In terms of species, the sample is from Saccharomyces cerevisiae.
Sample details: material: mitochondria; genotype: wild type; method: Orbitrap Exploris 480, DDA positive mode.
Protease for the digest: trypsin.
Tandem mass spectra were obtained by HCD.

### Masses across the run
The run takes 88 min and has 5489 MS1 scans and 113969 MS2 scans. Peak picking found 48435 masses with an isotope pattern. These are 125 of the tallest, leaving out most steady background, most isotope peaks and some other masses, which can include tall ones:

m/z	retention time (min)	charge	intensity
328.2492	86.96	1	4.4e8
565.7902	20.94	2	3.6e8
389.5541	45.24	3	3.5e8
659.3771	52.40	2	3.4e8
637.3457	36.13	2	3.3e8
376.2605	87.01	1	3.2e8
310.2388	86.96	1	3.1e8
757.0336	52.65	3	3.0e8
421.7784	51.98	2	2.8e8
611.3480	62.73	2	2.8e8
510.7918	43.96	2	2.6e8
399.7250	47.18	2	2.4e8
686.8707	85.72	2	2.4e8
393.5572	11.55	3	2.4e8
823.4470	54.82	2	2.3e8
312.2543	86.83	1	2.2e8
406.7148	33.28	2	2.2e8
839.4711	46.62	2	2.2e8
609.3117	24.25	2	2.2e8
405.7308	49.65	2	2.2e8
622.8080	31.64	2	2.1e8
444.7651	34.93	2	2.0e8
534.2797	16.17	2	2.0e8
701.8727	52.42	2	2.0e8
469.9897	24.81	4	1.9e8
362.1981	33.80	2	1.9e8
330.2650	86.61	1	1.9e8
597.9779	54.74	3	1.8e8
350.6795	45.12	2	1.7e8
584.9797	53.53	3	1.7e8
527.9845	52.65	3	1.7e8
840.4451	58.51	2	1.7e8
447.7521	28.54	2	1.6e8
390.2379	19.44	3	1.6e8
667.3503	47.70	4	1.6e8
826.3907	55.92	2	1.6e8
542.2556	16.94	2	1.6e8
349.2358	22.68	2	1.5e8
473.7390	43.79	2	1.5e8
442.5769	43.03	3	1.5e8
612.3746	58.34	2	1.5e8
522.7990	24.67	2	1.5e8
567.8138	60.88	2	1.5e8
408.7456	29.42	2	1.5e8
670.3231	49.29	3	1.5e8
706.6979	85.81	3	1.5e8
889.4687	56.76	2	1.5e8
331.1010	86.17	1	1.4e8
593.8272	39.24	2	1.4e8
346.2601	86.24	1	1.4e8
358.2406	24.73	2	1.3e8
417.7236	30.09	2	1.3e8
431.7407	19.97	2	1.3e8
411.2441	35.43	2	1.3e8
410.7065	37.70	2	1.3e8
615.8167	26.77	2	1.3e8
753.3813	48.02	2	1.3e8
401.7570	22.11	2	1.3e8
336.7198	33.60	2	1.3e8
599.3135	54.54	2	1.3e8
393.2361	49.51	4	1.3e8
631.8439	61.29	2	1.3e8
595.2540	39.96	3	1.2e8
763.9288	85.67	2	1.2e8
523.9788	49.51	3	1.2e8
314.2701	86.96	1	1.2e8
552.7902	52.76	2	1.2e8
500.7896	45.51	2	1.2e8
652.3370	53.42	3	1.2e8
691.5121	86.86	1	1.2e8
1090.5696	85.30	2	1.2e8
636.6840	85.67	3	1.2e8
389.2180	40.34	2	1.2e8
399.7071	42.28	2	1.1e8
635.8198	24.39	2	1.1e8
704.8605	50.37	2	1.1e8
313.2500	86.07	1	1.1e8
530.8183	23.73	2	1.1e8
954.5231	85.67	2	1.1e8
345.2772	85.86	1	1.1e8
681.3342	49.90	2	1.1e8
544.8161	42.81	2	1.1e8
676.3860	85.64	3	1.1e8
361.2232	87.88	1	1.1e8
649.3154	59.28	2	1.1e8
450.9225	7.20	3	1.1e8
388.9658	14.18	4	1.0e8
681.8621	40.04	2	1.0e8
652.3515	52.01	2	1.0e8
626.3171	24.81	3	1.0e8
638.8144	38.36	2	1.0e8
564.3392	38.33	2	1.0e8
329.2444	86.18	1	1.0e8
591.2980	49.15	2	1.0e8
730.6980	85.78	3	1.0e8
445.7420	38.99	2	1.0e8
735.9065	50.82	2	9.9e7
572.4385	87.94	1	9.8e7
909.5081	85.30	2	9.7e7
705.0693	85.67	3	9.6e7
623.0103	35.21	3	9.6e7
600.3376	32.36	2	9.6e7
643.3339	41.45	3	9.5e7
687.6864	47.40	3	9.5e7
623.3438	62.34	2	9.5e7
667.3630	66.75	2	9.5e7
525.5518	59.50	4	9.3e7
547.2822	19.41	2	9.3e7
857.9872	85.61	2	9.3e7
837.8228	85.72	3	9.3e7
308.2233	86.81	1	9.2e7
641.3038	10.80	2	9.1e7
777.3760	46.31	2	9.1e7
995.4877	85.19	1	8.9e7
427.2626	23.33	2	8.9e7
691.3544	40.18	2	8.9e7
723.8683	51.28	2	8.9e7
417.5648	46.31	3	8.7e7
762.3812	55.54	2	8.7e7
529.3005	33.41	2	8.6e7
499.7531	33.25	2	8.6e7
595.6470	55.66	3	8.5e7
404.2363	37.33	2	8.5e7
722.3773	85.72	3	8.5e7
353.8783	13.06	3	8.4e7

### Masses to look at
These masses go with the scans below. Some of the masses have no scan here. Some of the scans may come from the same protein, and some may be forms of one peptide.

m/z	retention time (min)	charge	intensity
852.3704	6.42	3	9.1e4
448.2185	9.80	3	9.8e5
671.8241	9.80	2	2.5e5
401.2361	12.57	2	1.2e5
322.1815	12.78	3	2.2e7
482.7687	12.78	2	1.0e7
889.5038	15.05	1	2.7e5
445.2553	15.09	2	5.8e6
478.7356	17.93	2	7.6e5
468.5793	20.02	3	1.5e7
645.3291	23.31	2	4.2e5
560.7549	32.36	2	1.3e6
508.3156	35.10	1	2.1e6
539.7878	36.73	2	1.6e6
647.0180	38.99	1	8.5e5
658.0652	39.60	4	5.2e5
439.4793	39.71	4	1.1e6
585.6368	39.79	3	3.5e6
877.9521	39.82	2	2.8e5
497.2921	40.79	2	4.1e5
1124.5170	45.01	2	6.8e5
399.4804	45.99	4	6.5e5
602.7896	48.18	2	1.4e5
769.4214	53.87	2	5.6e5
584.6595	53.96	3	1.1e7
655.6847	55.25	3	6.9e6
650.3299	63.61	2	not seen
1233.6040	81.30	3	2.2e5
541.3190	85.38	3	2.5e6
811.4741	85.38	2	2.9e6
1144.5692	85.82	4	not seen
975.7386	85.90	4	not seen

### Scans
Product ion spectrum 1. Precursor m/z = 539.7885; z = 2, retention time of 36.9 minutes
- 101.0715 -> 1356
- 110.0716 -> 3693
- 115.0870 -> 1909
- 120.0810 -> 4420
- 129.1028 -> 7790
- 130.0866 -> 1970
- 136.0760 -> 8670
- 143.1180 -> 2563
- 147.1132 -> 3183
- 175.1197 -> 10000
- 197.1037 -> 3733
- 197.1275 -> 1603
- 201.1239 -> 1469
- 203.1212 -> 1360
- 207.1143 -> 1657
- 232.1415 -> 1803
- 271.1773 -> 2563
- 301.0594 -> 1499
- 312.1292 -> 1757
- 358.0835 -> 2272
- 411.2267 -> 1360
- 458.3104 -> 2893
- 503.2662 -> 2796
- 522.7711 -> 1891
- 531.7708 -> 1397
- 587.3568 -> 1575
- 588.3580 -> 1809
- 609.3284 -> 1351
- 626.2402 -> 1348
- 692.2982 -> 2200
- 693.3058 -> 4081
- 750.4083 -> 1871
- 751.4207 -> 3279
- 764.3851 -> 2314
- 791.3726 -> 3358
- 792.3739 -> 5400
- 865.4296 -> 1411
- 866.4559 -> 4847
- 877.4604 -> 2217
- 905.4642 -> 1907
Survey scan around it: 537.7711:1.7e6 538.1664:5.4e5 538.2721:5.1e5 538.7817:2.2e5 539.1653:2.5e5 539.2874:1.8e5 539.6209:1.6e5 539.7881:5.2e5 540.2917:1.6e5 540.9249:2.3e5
Assignments: 175.1197: y1 | 458.3104: y4 | 587.3568: y5 | 750.4083: y6 | 865.4296: y7 | 692.2982: b6 | 791.3726: b7 | 271.1773: y2-NH3 | 197.1037: b2-NH3 | 312.1292: b3-NH3 | 136.0760: immonium Y
Proposed sequence: GRDYEAVIR - 99%

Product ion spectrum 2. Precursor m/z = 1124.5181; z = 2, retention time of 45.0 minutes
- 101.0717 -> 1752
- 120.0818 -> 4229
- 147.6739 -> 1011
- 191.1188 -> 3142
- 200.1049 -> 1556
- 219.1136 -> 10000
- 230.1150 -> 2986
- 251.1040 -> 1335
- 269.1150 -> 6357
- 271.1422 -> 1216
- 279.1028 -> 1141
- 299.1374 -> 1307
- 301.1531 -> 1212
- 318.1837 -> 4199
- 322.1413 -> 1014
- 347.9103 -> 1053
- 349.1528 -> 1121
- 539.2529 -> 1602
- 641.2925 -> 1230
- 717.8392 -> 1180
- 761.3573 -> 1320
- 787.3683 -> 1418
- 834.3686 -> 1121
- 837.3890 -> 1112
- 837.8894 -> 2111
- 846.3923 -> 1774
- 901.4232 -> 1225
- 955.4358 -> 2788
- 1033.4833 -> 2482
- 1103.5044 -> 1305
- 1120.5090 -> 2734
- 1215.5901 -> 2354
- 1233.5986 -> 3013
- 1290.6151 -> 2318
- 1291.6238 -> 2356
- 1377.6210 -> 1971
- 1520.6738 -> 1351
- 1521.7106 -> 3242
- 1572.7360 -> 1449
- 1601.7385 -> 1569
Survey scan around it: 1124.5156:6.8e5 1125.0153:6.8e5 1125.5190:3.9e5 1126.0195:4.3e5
Assignments: 269.1150: y2 | 539.2529: y5 | 219.1136: b2 | 318.1837: b3 | 1033.4833: b9 | 1120.5090: b10 | 1233.5986: b11 | 1290.6151: b12 | 717.8392: b14 2+ | 1521.7106: b15 | 761.3573: b15 2+ | 251.1040: y2-H2O | 322.1413: y3-H2O | 1215.5901: b11-H2O | 846.3923: b17-H2O 2+ | 191.1188: a2 | 200.1049: int. QA | 230.1150: int. TQ | 271.1422: int. QAA | 301.1531: int. TQA | 349.1528: int. ANY | 101.0717: immonium Q | 120.0818: immonium F | 1291.6238: b12 isotope
Proposed sequence: FAVANYTEHSLGSGSSTQAASY - 99%

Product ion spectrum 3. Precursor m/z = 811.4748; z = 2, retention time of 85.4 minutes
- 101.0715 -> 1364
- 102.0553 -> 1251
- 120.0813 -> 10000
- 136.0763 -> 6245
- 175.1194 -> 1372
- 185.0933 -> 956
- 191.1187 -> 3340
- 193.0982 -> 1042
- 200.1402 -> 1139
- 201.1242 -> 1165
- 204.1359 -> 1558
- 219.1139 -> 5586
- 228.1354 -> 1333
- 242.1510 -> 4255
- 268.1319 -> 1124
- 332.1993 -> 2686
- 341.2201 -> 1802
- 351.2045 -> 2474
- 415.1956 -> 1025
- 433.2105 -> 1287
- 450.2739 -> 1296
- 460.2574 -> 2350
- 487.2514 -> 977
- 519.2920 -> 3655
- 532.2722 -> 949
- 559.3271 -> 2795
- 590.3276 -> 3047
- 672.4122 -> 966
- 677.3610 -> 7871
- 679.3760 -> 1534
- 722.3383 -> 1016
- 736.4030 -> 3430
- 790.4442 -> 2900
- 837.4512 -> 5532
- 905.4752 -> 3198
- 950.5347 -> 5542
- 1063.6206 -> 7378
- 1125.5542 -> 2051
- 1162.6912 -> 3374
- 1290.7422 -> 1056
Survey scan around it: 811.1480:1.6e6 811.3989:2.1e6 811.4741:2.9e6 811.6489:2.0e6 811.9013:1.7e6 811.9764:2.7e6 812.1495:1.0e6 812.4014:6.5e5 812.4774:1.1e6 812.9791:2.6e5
Assignments: 204.1359: y2 | 351.2045: y3 | 450.2739: y4 | 679.3760: y6 | 736.4030: y7 | 837.4512: y8 | 950.5347: y9 | 1063.6206: y10 | 1162.6912: y11 | 1290.7422: y12 | 219.1139: b2 | 332.1993: b3 | 460.2574: b4 | 559.3271: b5 | 672.4122: b6 | 191.1187: a2 | 200.1402: int. QV-CO | 228.1354: int. QV | 242.1510: int. IQ | 341.2201: int. IQV | 101.0715: immonium Q | 120.0813: immonium F
Proposed sequence: AFIQVIITGTQVFGK - 99%

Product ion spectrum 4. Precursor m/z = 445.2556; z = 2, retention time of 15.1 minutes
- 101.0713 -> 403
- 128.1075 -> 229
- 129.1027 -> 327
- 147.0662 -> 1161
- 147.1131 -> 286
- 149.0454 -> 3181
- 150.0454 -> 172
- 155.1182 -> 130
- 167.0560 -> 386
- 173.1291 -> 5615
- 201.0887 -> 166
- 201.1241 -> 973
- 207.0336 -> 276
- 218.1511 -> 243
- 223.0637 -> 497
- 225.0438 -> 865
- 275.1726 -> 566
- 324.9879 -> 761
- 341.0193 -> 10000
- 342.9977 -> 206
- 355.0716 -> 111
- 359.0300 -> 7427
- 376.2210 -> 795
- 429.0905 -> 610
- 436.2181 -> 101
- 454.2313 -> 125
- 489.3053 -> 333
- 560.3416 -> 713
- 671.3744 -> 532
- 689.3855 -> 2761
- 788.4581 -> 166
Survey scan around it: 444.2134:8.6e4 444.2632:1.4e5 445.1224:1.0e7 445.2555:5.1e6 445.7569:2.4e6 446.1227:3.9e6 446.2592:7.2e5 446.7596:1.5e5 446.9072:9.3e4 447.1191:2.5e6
Assignments: 147.1131: y1 | 218.1511: y2 | 275.1726: y3 | 376.2210: y4 | 489.3053: y5 | 560.3416: y6 | 689.3855: y7 | 788.4581: y8 | 201.1241: b2 | 129.1027: y1-H2O | 671.3744: y7-H2O | 173.1291: a2
Proposed sequence: TVEALTGAK - 99%

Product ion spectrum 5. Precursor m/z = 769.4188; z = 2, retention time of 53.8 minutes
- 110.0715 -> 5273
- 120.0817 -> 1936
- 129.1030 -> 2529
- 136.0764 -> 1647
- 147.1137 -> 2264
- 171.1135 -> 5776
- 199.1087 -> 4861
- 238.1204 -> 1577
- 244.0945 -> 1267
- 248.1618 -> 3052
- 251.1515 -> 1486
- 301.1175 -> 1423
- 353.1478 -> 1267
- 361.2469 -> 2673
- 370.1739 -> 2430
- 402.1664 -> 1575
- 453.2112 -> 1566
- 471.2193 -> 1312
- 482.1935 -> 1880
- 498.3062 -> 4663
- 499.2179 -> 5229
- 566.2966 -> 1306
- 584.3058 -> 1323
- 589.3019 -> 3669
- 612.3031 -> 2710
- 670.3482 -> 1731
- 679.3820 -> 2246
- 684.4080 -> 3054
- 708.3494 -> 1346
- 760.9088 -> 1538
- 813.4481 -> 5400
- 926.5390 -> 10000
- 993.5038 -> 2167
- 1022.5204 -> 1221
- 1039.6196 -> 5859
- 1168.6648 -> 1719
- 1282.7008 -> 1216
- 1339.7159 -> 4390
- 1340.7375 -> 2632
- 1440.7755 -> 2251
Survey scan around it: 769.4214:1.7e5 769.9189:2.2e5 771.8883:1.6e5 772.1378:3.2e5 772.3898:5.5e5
Assignments: 147.1137: y1 | 248.1618: y2 | 361.2469: y3 | 498.3062: y4 | 684.4080: y6 | 813.4481: y7 | 926.5390: y8 | 1039.6196: y9 | 1168.6648: y10 | 1282.7008: y11 | 1440.7755: y13 | 199.1087: b2 | 370.1739: b4 | 499.2179: b5 | 612.3031: b6 | 589.3019: b11 2+ | 129.1030: y1-H2O | 238.1204: b3-H2O | 353.1478: b4-NH3 | 482.1935: b5-NH3 | 1022.5204: b10-H2O | 171.1135: a2 | 471.2193: a5 | 584.3058: a6 | 760.9088: prec-NH3 2+ | 244.0945: int. NE | 251.1515: int. HL | 301.1175: int. GNE | 402.1664: int. TGNE | 453.2112: int. ESVH | 110.0715: immonium H
Proposed sequence: PTGNEIIESVHLTK - 99%

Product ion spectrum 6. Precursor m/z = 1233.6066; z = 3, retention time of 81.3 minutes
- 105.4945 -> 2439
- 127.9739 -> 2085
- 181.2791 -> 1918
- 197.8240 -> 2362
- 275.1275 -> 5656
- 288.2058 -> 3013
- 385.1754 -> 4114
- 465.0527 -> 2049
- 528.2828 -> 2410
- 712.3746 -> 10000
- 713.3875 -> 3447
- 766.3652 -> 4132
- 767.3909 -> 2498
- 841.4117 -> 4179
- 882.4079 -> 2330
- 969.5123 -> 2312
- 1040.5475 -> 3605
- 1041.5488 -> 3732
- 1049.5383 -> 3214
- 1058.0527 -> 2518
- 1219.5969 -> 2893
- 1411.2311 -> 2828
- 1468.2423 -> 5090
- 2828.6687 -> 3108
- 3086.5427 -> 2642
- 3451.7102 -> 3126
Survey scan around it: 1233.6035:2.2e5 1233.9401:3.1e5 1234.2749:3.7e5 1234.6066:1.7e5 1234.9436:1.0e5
Assignments: 528.2828: y5 | 712.3746: y7 | 841.4117: y8 | 969.5123: y9 | 1040.5475: y10 | 275.1275: b2 | 766.3652: b6 | 385.1754: b3-H2O | 1041.5488: y10 isotope
Proposed sequence: HHQTYVN(+0.98)GFNTAVDQFQELSDLLAKEPSPANAR - 25% or HHQTYVNGFNTAVDQ(+0.98)FQELSDLLAKEPSPANAR - 10% or HHQTYVNGFN(+0.98)TAVDQFQELSDLLAKEPSPANAR - 10% or HHQTYVNGFNTAVDQFQ(+0.98)ELSDLLAKEPSPANAR - 10%

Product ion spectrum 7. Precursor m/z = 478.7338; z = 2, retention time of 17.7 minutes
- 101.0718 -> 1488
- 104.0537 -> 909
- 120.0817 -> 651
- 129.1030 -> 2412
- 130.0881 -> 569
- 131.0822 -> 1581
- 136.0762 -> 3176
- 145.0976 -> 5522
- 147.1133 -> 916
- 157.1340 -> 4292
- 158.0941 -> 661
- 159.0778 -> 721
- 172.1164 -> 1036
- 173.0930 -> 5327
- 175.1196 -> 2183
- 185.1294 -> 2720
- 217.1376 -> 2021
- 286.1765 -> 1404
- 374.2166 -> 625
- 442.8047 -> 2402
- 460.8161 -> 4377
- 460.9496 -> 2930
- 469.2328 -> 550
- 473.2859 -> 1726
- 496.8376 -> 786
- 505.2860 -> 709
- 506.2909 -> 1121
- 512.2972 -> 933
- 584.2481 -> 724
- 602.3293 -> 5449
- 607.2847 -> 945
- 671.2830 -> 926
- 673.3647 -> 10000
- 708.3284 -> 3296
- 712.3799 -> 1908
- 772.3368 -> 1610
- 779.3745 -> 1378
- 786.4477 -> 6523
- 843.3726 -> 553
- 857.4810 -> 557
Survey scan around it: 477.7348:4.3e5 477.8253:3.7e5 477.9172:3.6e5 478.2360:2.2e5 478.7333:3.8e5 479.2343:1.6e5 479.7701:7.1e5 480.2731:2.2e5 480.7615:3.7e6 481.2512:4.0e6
Assignments: 175.1196: y1 | 584.2481: y4 | 671.2830: y5 | 772.3368: y6 | 843.3726: y7 | 185.1294: b2 | 286.1765: b3 | 158.0941: y1-NH3 | 607.2847: y5-CH4SO | 779.3745: y7-CH4SO | 157.1340: a2 | 104.0537: immonium M | 120.0817: immonium F
Proposed sequence: LATSDM(+15.99)FR - 99%

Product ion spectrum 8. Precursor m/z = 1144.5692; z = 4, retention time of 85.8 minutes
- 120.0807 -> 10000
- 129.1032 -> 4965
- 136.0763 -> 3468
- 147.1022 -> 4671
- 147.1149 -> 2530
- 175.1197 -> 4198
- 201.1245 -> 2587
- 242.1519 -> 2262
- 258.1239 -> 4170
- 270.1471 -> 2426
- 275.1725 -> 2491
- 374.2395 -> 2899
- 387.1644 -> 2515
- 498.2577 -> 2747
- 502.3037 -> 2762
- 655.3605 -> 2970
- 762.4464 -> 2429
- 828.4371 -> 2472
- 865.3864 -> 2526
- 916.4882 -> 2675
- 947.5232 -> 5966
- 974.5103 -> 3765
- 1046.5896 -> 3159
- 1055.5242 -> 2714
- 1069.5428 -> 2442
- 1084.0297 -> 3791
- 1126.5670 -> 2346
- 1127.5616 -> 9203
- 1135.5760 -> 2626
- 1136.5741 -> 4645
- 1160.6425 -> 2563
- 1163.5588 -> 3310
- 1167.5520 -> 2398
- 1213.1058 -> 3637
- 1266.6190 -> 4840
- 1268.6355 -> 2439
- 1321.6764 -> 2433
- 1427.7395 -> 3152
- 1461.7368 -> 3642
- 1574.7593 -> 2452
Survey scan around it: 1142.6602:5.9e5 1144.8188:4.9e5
Assignments: 175.1197: y1 | 655.3605: y5 | 974.5103: y8 | 1266.6190: y10 | 1084.0297: y18 2+ | 1127.5616: y19 2+ | 1574.7593: y28 2+ | 258.1239: b2 | 387.1644: b3 | 1167.5520: b10 | 270.1471: int. PAT | 498.2577: int. PATVE | 120.0807: immonium F | 136.0763: immonium Y
Proposed sequence: AWEPTEENPIIFNLPATVEVASPNVYADQIEYFATHITER - 90%

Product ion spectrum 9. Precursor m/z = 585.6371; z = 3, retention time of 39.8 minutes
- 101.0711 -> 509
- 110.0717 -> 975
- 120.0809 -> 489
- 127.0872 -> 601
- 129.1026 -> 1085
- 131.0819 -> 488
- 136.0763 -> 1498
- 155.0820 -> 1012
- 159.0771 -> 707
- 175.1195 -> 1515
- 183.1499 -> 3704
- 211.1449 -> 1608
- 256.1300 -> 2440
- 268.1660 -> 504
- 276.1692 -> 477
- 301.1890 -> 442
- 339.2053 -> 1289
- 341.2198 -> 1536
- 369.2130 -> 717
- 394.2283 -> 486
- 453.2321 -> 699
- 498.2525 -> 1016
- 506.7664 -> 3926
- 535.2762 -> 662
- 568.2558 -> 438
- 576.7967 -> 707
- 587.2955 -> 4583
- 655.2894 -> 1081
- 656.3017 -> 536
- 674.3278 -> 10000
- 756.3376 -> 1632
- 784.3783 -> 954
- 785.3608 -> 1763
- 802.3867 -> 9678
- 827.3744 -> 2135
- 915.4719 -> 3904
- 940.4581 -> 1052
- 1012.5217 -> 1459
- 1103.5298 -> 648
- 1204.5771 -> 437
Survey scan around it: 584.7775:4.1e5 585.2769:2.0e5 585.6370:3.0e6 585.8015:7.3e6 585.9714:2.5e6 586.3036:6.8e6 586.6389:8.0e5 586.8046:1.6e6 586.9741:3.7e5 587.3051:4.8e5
Assignments: 175.1195: y1 | 453.2321: y3 | 568.2558: y4 | 655.2894: y5 | 756.3376: y6 | 827.3744: y7 | 940.4581: y8 | 1103.5298: y9 | 1204.5771: y10 | 301.1890: b3 | 276.1692: b5 2+ | 110.0717: immonium H | 120.0809: immonium F | 136.0763: immonium Y
Proposed sequence: KATIHTYLATSDMFR - 99%
Probable second peptide in the scan: TGPLQSPWER [z=2] - 159.0771: b2 | 256.1300: b3 | 369.2130: b4 | 587.2955: y4 | 674.3278: y5 | 802.3867: y6 | 915.4719: y7 | 1012.5217: y8

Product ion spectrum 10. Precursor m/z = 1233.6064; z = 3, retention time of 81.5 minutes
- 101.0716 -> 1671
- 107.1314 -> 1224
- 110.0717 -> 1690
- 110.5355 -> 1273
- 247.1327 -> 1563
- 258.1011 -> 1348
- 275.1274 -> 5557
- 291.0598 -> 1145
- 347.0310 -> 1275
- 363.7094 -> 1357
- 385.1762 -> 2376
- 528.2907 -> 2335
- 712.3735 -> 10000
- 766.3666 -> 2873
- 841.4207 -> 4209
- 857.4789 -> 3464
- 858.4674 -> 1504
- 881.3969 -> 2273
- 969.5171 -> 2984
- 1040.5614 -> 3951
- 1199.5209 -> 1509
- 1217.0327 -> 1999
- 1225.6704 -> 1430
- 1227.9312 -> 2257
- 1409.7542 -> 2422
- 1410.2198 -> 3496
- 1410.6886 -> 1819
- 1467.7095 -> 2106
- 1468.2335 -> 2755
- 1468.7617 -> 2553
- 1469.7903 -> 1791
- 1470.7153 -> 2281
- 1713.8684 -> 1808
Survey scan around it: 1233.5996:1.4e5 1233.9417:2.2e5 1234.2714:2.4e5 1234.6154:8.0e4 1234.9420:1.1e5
Assignments: 528.2907: y5 | 712.3735: y7 | 841.4207: y8 | 969.5171: y9 | 1040.5614: y10 | 1468.7617: y14 | 275.1274: b2 | 766.3666: b6 | 881.3969: b7 | 1199.5209: b10 | 1217.0327: b21 2+ | 385.1762: b3-H2O | 247.1327: a2 | 1227.9312: prec-NH3 3+ | 101.0716: immonium Q | 110.0717: immonium H
Proposed sequence: HHQTYVN(+0.98)GFNTAVDQFQELSDLLAKEPSPANAR - 80% or HHQTYVNGFN(+0.98)TAVDQFQELSDLLAKEPSPANAR - 10%

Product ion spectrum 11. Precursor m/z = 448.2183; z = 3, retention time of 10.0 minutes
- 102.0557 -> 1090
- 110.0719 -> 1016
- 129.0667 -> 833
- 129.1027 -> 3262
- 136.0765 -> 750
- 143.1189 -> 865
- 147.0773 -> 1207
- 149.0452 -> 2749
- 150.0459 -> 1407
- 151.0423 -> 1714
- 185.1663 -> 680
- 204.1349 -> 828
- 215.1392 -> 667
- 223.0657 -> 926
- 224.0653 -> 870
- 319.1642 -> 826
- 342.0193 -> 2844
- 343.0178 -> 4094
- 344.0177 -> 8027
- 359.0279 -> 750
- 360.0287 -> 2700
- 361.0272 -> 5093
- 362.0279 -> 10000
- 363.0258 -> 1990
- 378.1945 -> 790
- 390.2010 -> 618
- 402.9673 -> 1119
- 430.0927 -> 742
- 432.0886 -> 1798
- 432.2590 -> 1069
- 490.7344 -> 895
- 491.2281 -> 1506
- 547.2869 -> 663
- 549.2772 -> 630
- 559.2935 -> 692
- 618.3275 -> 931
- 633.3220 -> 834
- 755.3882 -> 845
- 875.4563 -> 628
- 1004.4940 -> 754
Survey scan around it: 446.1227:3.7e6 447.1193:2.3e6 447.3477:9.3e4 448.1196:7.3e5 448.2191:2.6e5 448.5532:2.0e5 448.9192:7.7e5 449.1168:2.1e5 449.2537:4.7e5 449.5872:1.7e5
Assignments: 432.2590: y4 | 547.2869: y5 | 618.3275: y6 | 755.3882: y7 | 378.1945: y7 2+ | 549.2772: y10 2+ | 390.2010: y11 3+ | 490.7344: y9-H2O 2+ | 491.2281: y9-NH3 2+ | 147.0773: a2 | 110.0719: immonium H
Proposed sequence: SSAVQDHADSLGR - 85%

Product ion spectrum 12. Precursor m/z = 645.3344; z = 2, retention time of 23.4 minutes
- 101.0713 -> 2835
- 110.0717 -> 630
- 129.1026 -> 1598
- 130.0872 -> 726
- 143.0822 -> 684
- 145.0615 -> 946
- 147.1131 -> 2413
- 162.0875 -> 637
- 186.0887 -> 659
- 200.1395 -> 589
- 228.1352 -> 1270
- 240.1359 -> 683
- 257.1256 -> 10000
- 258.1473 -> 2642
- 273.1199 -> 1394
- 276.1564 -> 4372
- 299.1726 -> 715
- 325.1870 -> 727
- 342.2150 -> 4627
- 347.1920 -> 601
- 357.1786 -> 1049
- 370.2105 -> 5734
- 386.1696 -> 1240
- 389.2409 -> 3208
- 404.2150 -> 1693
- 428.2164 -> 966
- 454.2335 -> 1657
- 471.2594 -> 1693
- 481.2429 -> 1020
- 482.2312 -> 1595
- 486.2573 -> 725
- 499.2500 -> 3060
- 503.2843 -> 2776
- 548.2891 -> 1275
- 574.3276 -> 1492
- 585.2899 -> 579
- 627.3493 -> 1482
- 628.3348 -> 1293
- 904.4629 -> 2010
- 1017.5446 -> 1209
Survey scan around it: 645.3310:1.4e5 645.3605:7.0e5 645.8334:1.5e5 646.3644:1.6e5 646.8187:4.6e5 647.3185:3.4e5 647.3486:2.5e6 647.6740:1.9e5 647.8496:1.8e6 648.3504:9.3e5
Assignments: 147.1131: y1 | 548.2891: y4 | 904.4629: y7 | 1017.5446: y8 | 145.0615: b2 | 273.1199: b3 | 129.1026: y1-H2O | 130.0872: y1-NH3 | 482.2312: b5-H2O | 101.0713: immonium Q | 110.0717: immonium H
Proposed sequence: SGQINELHYTK - 99%

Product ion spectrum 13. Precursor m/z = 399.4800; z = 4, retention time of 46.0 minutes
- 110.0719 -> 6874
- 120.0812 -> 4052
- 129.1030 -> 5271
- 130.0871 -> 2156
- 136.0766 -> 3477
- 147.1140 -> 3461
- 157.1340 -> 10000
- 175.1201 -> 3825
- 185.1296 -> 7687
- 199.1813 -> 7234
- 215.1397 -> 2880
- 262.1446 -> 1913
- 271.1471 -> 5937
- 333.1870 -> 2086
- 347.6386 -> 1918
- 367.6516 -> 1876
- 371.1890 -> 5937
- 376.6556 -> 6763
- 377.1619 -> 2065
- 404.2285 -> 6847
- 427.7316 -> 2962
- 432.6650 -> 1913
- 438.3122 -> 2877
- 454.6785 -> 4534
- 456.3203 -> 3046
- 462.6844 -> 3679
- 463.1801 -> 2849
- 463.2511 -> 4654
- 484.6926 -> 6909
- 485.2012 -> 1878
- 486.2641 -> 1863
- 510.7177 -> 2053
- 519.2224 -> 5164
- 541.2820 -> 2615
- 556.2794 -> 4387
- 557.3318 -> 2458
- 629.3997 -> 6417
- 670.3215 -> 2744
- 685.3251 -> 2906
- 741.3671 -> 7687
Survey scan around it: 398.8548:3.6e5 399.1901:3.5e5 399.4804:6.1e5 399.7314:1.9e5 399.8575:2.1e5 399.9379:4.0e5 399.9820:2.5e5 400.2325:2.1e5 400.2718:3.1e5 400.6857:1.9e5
Assignments: 175.1201: y1 | 333.1870: y3 | 404.2285: y4 | 541.2820: y5 | 271.1471: y5 2+ | 670.3215: y6 | 741.3671: y7 | 371.1890: y7 2+ | 427.7316: y8 2+ | 463.2511: y9 2+ | 557.3318: b5 | 262.1446: y5-H2O 2+ | 110.0719: immonium H
Proposed sequence: VKESIIALAEHAASR - 99%

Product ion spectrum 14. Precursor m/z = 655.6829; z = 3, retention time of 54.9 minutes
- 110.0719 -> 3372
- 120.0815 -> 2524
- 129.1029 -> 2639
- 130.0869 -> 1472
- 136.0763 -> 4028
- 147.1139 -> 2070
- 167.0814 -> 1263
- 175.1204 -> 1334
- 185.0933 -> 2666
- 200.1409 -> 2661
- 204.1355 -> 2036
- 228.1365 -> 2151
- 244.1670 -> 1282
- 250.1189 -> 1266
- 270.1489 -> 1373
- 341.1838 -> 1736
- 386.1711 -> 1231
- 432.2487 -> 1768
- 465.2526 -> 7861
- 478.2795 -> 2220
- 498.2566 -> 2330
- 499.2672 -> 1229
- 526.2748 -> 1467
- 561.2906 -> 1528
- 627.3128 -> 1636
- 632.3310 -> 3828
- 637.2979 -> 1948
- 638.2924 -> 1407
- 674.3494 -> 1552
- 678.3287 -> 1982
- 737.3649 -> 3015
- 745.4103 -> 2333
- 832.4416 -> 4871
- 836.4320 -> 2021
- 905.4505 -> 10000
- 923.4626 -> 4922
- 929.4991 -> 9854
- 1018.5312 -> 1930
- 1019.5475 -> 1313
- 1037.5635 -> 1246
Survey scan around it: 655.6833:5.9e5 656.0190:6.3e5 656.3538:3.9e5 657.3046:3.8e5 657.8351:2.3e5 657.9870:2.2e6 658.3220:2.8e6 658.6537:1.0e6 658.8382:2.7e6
Assignments: 147.1139: y1 | 204.1355: y2 | 432.2487: y4 | 561.2906: y5 | 632.3310: y6 | 745.4103: y7 | 832.4416: y8 | 929.4991: y9 | 465.2526: y9 2+ | 228.1365: b2 | 478.2795: b4 | 737.3649: b7 | 836.4320: b8 | 923.4626: b9 | 129.1029: y1-H2O | 130.0869: y1-NH3 | 905.4505: b9-H2O | 1018.5312: b10-H2O | 200.1409: a2 | 167.0814: int. PS-H2O | 185.0933: int. PS | 498.2566: int. PSLAE | 110.0719: immonium H
Proposed sequence: NIIHSGDVSIPSLAEVEGK - 99%

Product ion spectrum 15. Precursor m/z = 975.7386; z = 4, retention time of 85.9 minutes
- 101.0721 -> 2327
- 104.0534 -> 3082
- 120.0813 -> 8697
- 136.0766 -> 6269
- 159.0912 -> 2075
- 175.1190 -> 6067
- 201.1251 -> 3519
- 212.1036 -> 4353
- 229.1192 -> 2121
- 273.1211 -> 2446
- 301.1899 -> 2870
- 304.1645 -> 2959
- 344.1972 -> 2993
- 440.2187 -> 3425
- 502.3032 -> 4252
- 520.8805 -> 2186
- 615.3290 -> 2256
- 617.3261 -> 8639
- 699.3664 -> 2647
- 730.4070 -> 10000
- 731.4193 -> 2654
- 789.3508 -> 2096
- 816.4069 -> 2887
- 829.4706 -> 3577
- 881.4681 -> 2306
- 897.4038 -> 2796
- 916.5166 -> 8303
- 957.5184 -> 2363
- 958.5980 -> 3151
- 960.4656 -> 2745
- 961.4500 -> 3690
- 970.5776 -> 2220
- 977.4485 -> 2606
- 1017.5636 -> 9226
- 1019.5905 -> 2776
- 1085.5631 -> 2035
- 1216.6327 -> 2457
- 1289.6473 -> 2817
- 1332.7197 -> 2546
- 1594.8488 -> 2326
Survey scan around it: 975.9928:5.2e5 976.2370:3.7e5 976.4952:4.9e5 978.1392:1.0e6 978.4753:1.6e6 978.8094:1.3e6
Assignments: 175.1190: y1 | 304.1645: y2 | 502.3032: y4 | 617.3261: y5 | 730.4070: y6 | 829.4706: y7 | 916.5166: y8 | 1017.5636: y9 | 1332.7197: y12 | 273.1211: b3 | 699.3664: b7 | 881.4681: b9-H2O | 201.1251: int. VT | 212.1036: int. PN | 229.1192: int. DL | 440.2187: int. PNLD | 101.0721: immonium Q | 104.0534: immonium M | 120.0813: immonium F | 136.0766: immonium Y
Proposed sequence: TGNVDLVTVAMNMYTQGVSPNLDFSDLTSVLDVVER - 90%

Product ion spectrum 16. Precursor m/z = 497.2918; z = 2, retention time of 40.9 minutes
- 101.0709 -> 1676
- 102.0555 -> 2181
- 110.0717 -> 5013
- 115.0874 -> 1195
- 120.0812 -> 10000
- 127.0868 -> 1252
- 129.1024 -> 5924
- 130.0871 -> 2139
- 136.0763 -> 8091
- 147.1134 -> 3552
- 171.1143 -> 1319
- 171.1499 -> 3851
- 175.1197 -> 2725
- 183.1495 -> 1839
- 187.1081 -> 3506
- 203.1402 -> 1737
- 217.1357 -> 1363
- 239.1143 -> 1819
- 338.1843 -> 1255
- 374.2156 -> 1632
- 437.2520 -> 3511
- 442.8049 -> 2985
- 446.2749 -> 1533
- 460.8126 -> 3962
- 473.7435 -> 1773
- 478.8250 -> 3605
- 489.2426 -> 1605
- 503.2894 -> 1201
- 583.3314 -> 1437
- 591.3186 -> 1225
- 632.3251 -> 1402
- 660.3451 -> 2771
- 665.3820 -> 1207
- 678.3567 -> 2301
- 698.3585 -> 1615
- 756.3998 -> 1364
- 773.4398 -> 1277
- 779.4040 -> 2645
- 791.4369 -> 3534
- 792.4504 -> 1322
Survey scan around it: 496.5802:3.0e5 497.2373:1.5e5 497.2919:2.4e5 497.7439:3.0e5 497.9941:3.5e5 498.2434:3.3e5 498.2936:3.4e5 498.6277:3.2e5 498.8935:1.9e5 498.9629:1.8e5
Assignments: 203.1402: y2 | 239.1143: b2 | 338.1843: b3 | 437.2520: b4 | 591.3186: b6 | 678.3567: b7 | 791.4369: b8 | 660.3451: b7-H2O | 773.4398: b8-H2O | 110.0717: immonium H
Proposed sequence: HTVVPGSLIA - 99%

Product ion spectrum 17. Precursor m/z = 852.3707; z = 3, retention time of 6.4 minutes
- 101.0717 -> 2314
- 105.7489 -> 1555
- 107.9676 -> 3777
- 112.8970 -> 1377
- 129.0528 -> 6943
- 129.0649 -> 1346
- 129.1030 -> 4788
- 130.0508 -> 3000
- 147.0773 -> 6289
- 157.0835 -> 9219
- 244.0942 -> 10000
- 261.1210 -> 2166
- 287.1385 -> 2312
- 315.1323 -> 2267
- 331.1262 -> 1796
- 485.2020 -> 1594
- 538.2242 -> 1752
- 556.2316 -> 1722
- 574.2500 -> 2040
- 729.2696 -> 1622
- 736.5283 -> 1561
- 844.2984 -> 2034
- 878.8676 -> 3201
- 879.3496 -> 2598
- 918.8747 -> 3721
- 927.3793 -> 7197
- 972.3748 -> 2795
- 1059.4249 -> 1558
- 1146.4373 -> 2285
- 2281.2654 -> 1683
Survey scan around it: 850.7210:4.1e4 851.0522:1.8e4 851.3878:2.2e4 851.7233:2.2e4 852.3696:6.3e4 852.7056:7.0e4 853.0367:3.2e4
Assignments: 147.0773: y1 | 261.1210: y2 | 972.3748: y10 | 1146.4373: y12 | 129.0649: b2 | 244.0942: b3 | 315.1323: b4 | 574.2500: b7 | 130.0508: y1-NH3 | 331.1262: y3-NH3 | 485.2020: b6-H2O | 101.0717: a2 | 287.1385: a4
Proposed sequence: AGDASTAKPPPNSTNSSGADNSASSNQ, carrying a sodium ion in place of a proton (+21.982 Da) at an undetermined site - 40%

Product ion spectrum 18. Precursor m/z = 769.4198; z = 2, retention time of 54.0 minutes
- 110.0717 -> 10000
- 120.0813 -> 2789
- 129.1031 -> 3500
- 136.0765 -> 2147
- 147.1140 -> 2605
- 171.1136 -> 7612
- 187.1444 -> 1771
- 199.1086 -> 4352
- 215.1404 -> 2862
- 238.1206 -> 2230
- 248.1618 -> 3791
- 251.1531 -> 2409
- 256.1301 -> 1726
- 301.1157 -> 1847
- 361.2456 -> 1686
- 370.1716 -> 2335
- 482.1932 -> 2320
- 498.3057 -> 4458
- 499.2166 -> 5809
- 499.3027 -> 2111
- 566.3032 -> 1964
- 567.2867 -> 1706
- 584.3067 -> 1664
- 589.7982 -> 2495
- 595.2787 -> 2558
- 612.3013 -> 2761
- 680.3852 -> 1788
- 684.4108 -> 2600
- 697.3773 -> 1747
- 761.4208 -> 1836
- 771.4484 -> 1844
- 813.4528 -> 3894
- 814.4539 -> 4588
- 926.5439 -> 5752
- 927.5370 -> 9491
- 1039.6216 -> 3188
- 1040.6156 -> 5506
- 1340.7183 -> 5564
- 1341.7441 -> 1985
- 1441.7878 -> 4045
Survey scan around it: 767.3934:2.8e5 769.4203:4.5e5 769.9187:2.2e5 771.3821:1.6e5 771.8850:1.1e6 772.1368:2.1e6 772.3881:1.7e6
The same precursor as scan 5 and at about the same time. Recurring here: scan 5's y1, y2, y3, y4, y6, y7, y8 and y9.
Assignments: 147.1140: y1 | 248.1618: y2 | 361.2456: y3 | 498.3057: y4 | 684.4108: y6 | 813.4528: y7 | 926.5439: y8 | 1039.6216: y9 | 199.1086: b2 | 256.1301: b3 | 370.1716: b4 | 499.2166: b5 | 612.3013: b6 | 129.1031: y1-H2O | 238.1206: b3-H2O | 482.1932: b5-NH3 | 595.2787: b6-NH3 | 171.1136: a2 | 584.3067: a6 | 187.1444: int. LT-CO | 215.1404: int. LT | 251.1531: int. HL | 301.1157: int. GNE | 110.0717: immonium H
Proposed sequence: PTGNEIIESVHLTK - 99%

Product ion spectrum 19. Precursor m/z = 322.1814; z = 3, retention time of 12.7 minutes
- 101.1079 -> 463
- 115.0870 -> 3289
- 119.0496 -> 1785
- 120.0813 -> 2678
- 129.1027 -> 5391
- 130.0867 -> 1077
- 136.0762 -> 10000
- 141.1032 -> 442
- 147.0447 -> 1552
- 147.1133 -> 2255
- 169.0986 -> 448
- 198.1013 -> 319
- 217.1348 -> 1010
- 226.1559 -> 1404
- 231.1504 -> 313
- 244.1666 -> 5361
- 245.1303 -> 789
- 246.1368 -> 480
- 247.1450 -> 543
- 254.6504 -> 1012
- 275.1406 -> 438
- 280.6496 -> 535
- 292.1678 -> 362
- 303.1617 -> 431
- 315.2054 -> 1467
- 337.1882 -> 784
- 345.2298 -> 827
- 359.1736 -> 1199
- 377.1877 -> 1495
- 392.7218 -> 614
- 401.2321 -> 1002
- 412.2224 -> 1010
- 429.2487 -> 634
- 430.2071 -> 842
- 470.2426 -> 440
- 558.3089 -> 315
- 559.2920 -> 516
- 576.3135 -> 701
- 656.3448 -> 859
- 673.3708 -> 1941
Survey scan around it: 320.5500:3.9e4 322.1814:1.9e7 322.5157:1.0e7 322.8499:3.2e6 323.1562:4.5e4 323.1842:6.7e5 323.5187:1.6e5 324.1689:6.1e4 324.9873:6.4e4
Assignments: 147.1133: y1 | 244.1666: y2 | 315.2054: y3 | 429.2487: y4 | 576.3135: y5 | 673.3708: y6 | 337.1882: y6 2+ | 401.2321: y7 2+ | 292.1678: b2 | 129.1027: y1-H2O | 130.0867: y1-NH3 | 226.1559: y2-H2O | 412.2224: y4-NH3 | 559.2920: y5-NH3 | 656.3448: y6-NH3 | 392.7218: y7-NH3 2+ | 275.1406: b2-NH3 | 141.1032: int. AP-CO | 169.0986: int. AP | 217.1348: int. PF-CO | 245.1303: int. PF | 359.1736: int. PFN | 430.2071: int. PFNA | 101.1079: immonium K | 120.0813: immonium F | 136.0762: immonium Y
Proposed sequence: YKPFNAPK - 99%

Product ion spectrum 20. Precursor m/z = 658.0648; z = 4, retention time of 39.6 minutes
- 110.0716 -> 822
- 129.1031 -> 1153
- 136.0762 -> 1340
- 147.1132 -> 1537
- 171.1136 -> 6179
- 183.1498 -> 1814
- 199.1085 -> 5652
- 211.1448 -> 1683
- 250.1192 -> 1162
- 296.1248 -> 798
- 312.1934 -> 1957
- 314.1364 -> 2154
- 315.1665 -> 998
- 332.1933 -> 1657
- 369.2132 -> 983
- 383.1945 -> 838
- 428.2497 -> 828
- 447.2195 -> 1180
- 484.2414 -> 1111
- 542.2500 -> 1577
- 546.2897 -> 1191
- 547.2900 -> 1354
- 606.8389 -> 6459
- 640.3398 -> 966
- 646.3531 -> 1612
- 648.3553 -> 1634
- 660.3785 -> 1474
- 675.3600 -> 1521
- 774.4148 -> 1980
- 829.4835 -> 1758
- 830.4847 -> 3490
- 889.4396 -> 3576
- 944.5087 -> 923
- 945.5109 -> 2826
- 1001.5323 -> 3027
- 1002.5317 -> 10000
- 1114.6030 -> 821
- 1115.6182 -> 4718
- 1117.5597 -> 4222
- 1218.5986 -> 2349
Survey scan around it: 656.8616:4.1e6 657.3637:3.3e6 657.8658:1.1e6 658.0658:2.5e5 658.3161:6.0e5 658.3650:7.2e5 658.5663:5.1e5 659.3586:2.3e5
Assignments: 675.3600: y5 | 546.2897: y9-H2O 2+ | 250.1192: a2 | 110.0716: immonium H | 136.0762: immonium Y
Proposed sequence: NYTEHSLGSGSSTQAASYIHLSYR - 35%

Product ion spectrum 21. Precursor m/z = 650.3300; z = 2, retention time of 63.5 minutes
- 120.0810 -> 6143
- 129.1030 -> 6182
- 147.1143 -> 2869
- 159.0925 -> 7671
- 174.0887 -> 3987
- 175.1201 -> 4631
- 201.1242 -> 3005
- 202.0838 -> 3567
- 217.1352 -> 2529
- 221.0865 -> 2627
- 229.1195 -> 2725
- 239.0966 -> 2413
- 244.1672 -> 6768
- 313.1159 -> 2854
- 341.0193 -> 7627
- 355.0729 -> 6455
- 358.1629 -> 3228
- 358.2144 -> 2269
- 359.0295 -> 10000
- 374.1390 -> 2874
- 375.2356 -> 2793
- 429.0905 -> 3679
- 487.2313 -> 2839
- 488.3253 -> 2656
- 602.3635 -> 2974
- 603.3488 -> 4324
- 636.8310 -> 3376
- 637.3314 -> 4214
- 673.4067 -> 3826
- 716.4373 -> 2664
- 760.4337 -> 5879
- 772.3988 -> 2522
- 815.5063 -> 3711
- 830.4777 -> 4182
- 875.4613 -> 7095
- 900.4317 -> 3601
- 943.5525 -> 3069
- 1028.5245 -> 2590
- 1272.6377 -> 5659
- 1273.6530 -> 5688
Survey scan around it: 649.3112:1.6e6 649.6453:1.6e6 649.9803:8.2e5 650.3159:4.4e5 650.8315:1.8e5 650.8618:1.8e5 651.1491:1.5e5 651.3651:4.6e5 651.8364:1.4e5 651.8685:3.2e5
Assignments: none made
Proposed sequence: no reliable match

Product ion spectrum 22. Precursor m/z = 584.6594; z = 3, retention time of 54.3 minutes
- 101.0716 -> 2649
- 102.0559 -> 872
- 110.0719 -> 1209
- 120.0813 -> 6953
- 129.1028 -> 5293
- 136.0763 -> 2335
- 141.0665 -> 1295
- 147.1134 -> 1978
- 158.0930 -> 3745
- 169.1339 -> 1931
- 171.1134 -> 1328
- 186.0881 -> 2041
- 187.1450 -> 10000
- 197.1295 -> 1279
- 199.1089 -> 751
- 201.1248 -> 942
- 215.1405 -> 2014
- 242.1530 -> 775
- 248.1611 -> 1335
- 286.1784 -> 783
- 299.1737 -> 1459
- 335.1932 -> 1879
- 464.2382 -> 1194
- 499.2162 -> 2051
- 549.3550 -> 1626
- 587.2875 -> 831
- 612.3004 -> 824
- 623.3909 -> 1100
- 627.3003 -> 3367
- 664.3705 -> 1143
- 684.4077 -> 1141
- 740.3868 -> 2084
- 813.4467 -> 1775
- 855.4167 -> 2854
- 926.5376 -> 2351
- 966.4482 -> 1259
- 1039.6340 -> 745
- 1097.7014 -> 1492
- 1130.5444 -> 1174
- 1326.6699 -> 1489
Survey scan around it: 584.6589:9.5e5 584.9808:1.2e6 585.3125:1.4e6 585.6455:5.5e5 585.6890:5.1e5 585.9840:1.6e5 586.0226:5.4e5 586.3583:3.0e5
Against scan 18, the neutral mass is about 214.13 Da heavier. Recurring here: that scan's y1, y2, y6, y7, y8 and y9.
Assignments: 147.1134: y1 | 248.1611: y2 | 684.4077: y6 | 813.4467: y7 | 926.5376: y8 | 1039.6340: y9 | 215.1405: b2 | 129.1028: y1-H2O | 197.1295: b2-H2O | 187.1450: a2 | 499.2162: int. PTGNE | 612.3004: int. PTGNEI | 102.0559: immonium E | 110.0719: immonium H
Proposed sequence: TIPTGNEIIESVHLTK - 90%

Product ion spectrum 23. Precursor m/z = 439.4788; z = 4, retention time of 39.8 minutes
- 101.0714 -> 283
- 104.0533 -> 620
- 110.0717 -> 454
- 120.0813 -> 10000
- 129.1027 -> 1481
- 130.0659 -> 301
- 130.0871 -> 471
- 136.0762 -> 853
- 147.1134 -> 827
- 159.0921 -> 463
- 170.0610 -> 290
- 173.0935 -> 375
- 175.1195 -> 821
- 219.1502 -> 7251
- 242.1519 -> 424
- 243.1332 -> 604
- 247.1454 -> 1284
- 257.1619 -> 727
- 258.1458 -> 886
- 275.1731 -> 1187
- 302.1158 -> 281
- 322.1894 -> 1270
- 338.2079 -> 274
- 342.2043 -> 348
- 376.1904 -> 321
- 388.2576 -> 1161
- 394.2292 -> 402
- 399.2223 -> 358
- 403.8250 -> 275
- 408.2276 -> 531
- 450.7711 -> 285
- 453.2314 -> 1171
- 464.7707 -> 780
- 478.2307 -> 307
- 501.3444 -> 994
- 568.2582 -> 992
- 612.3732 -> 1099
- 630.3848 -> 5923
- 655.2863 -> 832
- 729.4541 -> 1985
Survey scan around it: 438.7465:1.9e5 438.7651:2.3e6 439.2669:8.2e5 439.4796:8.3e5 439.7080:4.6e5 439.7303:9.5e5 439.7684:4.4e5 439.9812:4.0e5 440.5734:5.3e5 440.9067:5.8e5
Same neutral mass as scan 9, at another charge and at about the same time. Recurring here: that scan's y1, y3, y4 and y5.
Assignments: 175.1195: y1 | 322.1894: y2 | 453.2314: y3 | 568.2582: y4 | 655.2863: y5 | 408.2276: b7 2+ | 464.7707: b8 2+ | 399.2223: b7-H2O 2+ | 104.0533: immonium M | 110.0717: immonium H | 120.0813: immonium F | 136.0762: immonium Y
Proposed sequence: KATIHTYLATSDMFR - 99%
Probable second peptide in the scan: FVELLQK [z=2] - 147.1134: y1 | 247.1454: b2 | 275.1731: y2 | 376.1904: b3 | 388.2576: y3 | 501.3444: y4 | 630.3848: y5 | 729.4541: y6

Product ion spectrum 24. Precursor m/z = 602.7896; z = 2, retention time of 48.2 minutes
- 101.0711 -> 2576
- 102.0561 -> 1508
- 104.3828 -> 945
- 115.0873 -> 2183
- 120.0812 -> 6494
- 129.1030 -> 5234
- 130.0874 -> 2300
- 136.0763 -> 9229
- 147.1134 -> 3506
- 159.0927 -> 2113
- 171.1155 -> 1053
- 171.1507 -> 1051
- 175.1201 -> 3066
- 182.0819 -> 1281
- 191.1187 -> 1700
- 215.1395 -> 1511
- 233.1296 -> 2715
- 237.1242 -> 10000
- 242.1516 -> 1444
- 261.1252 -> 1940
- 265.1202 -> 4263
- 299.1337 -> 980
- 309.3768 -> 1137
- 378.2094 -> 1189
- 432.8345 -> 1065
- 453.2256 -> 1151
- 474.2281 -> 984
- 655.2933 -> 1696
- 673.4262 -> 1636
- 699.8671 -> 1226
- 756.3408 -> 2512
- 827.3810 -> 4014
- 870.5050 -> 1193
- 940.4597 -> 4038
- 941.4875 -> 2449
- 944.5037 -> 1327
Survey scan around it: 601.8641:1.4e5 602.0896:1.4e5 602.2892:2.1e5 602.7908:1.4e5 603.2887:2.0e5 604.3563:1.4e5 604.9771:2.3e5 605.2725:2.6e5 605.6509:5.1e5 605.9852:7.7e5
Against scan 23, the neutral mass is about 550.32 Da lighter. Shared peaks include scan 23's y1, y3 and y5.
Assignments: 175.1201: y1 | 453.2256: y3 | 655.2933: y5 | 756.3408: y6 | 827.3810: y7 | 940.4597: y8 | 265.1202: b2 | 378.2094: b3 | 237.1242: a2 | 120.0812: immonium F | 136.0763: immonium Y
Proposed sequence: TYLATSDMFR - 99%

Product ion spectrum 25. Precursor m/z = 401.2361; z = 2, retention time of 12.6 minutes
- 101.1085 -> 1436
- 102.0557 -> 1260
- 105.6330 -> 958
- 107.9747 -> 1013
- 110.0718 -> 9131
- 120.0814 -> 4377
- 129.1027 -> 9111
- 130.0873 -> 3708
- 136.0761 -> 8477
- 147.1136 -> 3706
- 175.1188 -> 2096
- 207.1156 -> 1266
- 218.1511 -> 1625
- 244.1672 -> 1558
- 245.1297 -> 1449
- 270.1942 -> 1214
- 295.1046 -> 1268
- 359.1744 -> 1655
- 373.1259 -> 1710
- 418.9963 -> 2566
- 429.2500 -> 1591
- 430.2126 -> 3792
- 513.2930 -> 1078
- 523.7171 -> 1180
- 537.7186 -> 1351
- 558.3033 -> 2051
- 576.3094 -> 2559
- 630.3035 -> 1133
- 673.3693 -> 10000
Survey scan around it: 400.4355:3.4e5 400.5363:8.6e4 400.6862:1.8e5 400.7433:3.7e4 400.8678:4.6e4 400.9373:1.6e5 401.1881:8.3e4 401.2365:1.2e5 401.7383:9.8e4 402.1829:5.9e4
Compared with scan 19, the neutral mass is about 163.06 Da lighter. Shared peaks include scan 19's y1, y2, y4, y5 and y6.
Assignments: 147.1136: y1 | 244.1672: y2 | 429.2500: y4 | 576.3094: y5 | 673.3693: y6 | 558.3033: b5 | 129.1027: y1-H2O | 130.0873: y1-NH3 | 101.1085: a1 | 359.1744: int. PFN | 430.2126: int. PFNA | 120.0814: immonium F
Proposed sequence: KPFNAPK - 99%

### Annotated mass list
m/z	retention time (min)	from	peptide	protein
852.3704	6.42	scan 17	AGDASTAKPPPNSTNSSGADNSASSNQ with a sodium ion in place of a proton (+21.982 Da); the site is not settled (only a guess)	PAM16, if the peptide is right
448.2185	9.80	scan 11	SSAVQDHADSLGR	LEU4
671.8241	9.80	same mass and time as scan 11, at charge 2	SSAVQDHADSLGR	LEU4
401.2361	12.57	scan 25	KPFNAPK	LEU4
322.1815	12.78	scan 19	YKPFNAPK	LEU4
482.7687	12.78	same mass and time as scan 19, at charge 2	YKPFNAPK	LEU4
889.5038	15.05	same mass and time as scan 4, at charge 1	TVEALTGAK	LEU4 (or a close relative)
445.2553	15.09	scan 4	TVEALTGAK	LEU4 (or a close relative)
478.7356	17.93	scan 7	LATSDM(+15.99)FR	LEU4 (or a close relative)
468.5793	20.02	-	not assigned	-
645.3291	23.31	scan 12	SGQINELHYTK	SOD2
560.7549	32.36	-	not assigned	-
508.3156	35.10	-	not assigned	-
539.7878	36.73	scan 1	GRDYEAVIR	LEU4 (or a close relative)
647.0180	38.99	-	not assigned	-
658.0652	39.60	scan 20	NYTEHSLGSGSSTQAASYIHLSYR (only a guess)	LEU4, if the peptide is right
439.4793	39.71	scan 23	KATIHTYLATSDMFR	LEU4
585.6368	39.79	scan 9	KATIHTYLATSDMFR	LEU4
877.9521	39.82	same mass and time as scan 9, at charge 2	KATIHTYLATSDMFR	LEU4
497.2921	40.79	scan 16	HTVVPGSLIA	MIC27
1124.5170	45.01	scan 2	FAVANYTEHSLGSGSSTQAASY	LEU4
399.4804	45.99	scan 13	VKESIIALAEHAASR	LEU4
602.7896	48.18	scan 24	TYLATSDMFR	LEU4 (or a close relative)
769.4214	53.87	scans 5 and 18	PTGNEIIESVHLTK	MIC27
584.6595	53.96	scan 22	TIPTGNEIIESVHLTK	MIC27
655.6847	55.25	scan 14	NIIHSGDVSIPSLAEVEGK	LEU4
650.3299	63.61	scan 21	not assigned	-
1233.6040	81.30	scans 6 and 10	HHQTYVN(+0.98)GFNTAVDQFQELSDLLAKEPSPANAR (site uncertain)	SOD2
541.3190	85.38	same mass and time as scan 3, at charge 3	AFIQVIITGTQVFGK	PAM16
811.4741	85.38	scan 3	AFIQVIITGTQVFGK	PAM16
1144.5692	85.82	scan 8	AWEPTEENPIIFNLPATVEVASPNVYADQIEYFATHITER	LEU4
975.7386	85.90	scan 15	TGNVDLVTVAMNMYTQGVSPNLDFSDLTSVLDVVER	LEU4

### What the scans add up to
- Scans 1, 2, 4, 7, 8, 9, 11, 13, 14, 15, 19, 23, 24 and 25: 13 peptides of 2-isopropylmalate synthase (LEU4, P06208). These scans cover residues 2-16, 39-46, 141-164, 228-267, 309-344, 404-412, 443-455, 533-554 and 593-611 of its 619 residues. 4 of the peptides could also come from a close relative. Scan 20 may belong here too.
- Scans 5, 16, 18 and 22: 3 peptides of MICOS complex subunit MIC27 (MIC27, P50945). These scans cover residues 34-49 and 100-109 of its 234 residues.
- Scans 10 and 12: 2 peptides of Superoxide dismutase [Mn], mitochondrial (SOD2, P00447). These scans cover residues 45-88 of its 233 residues. Scan 6 may belong here too.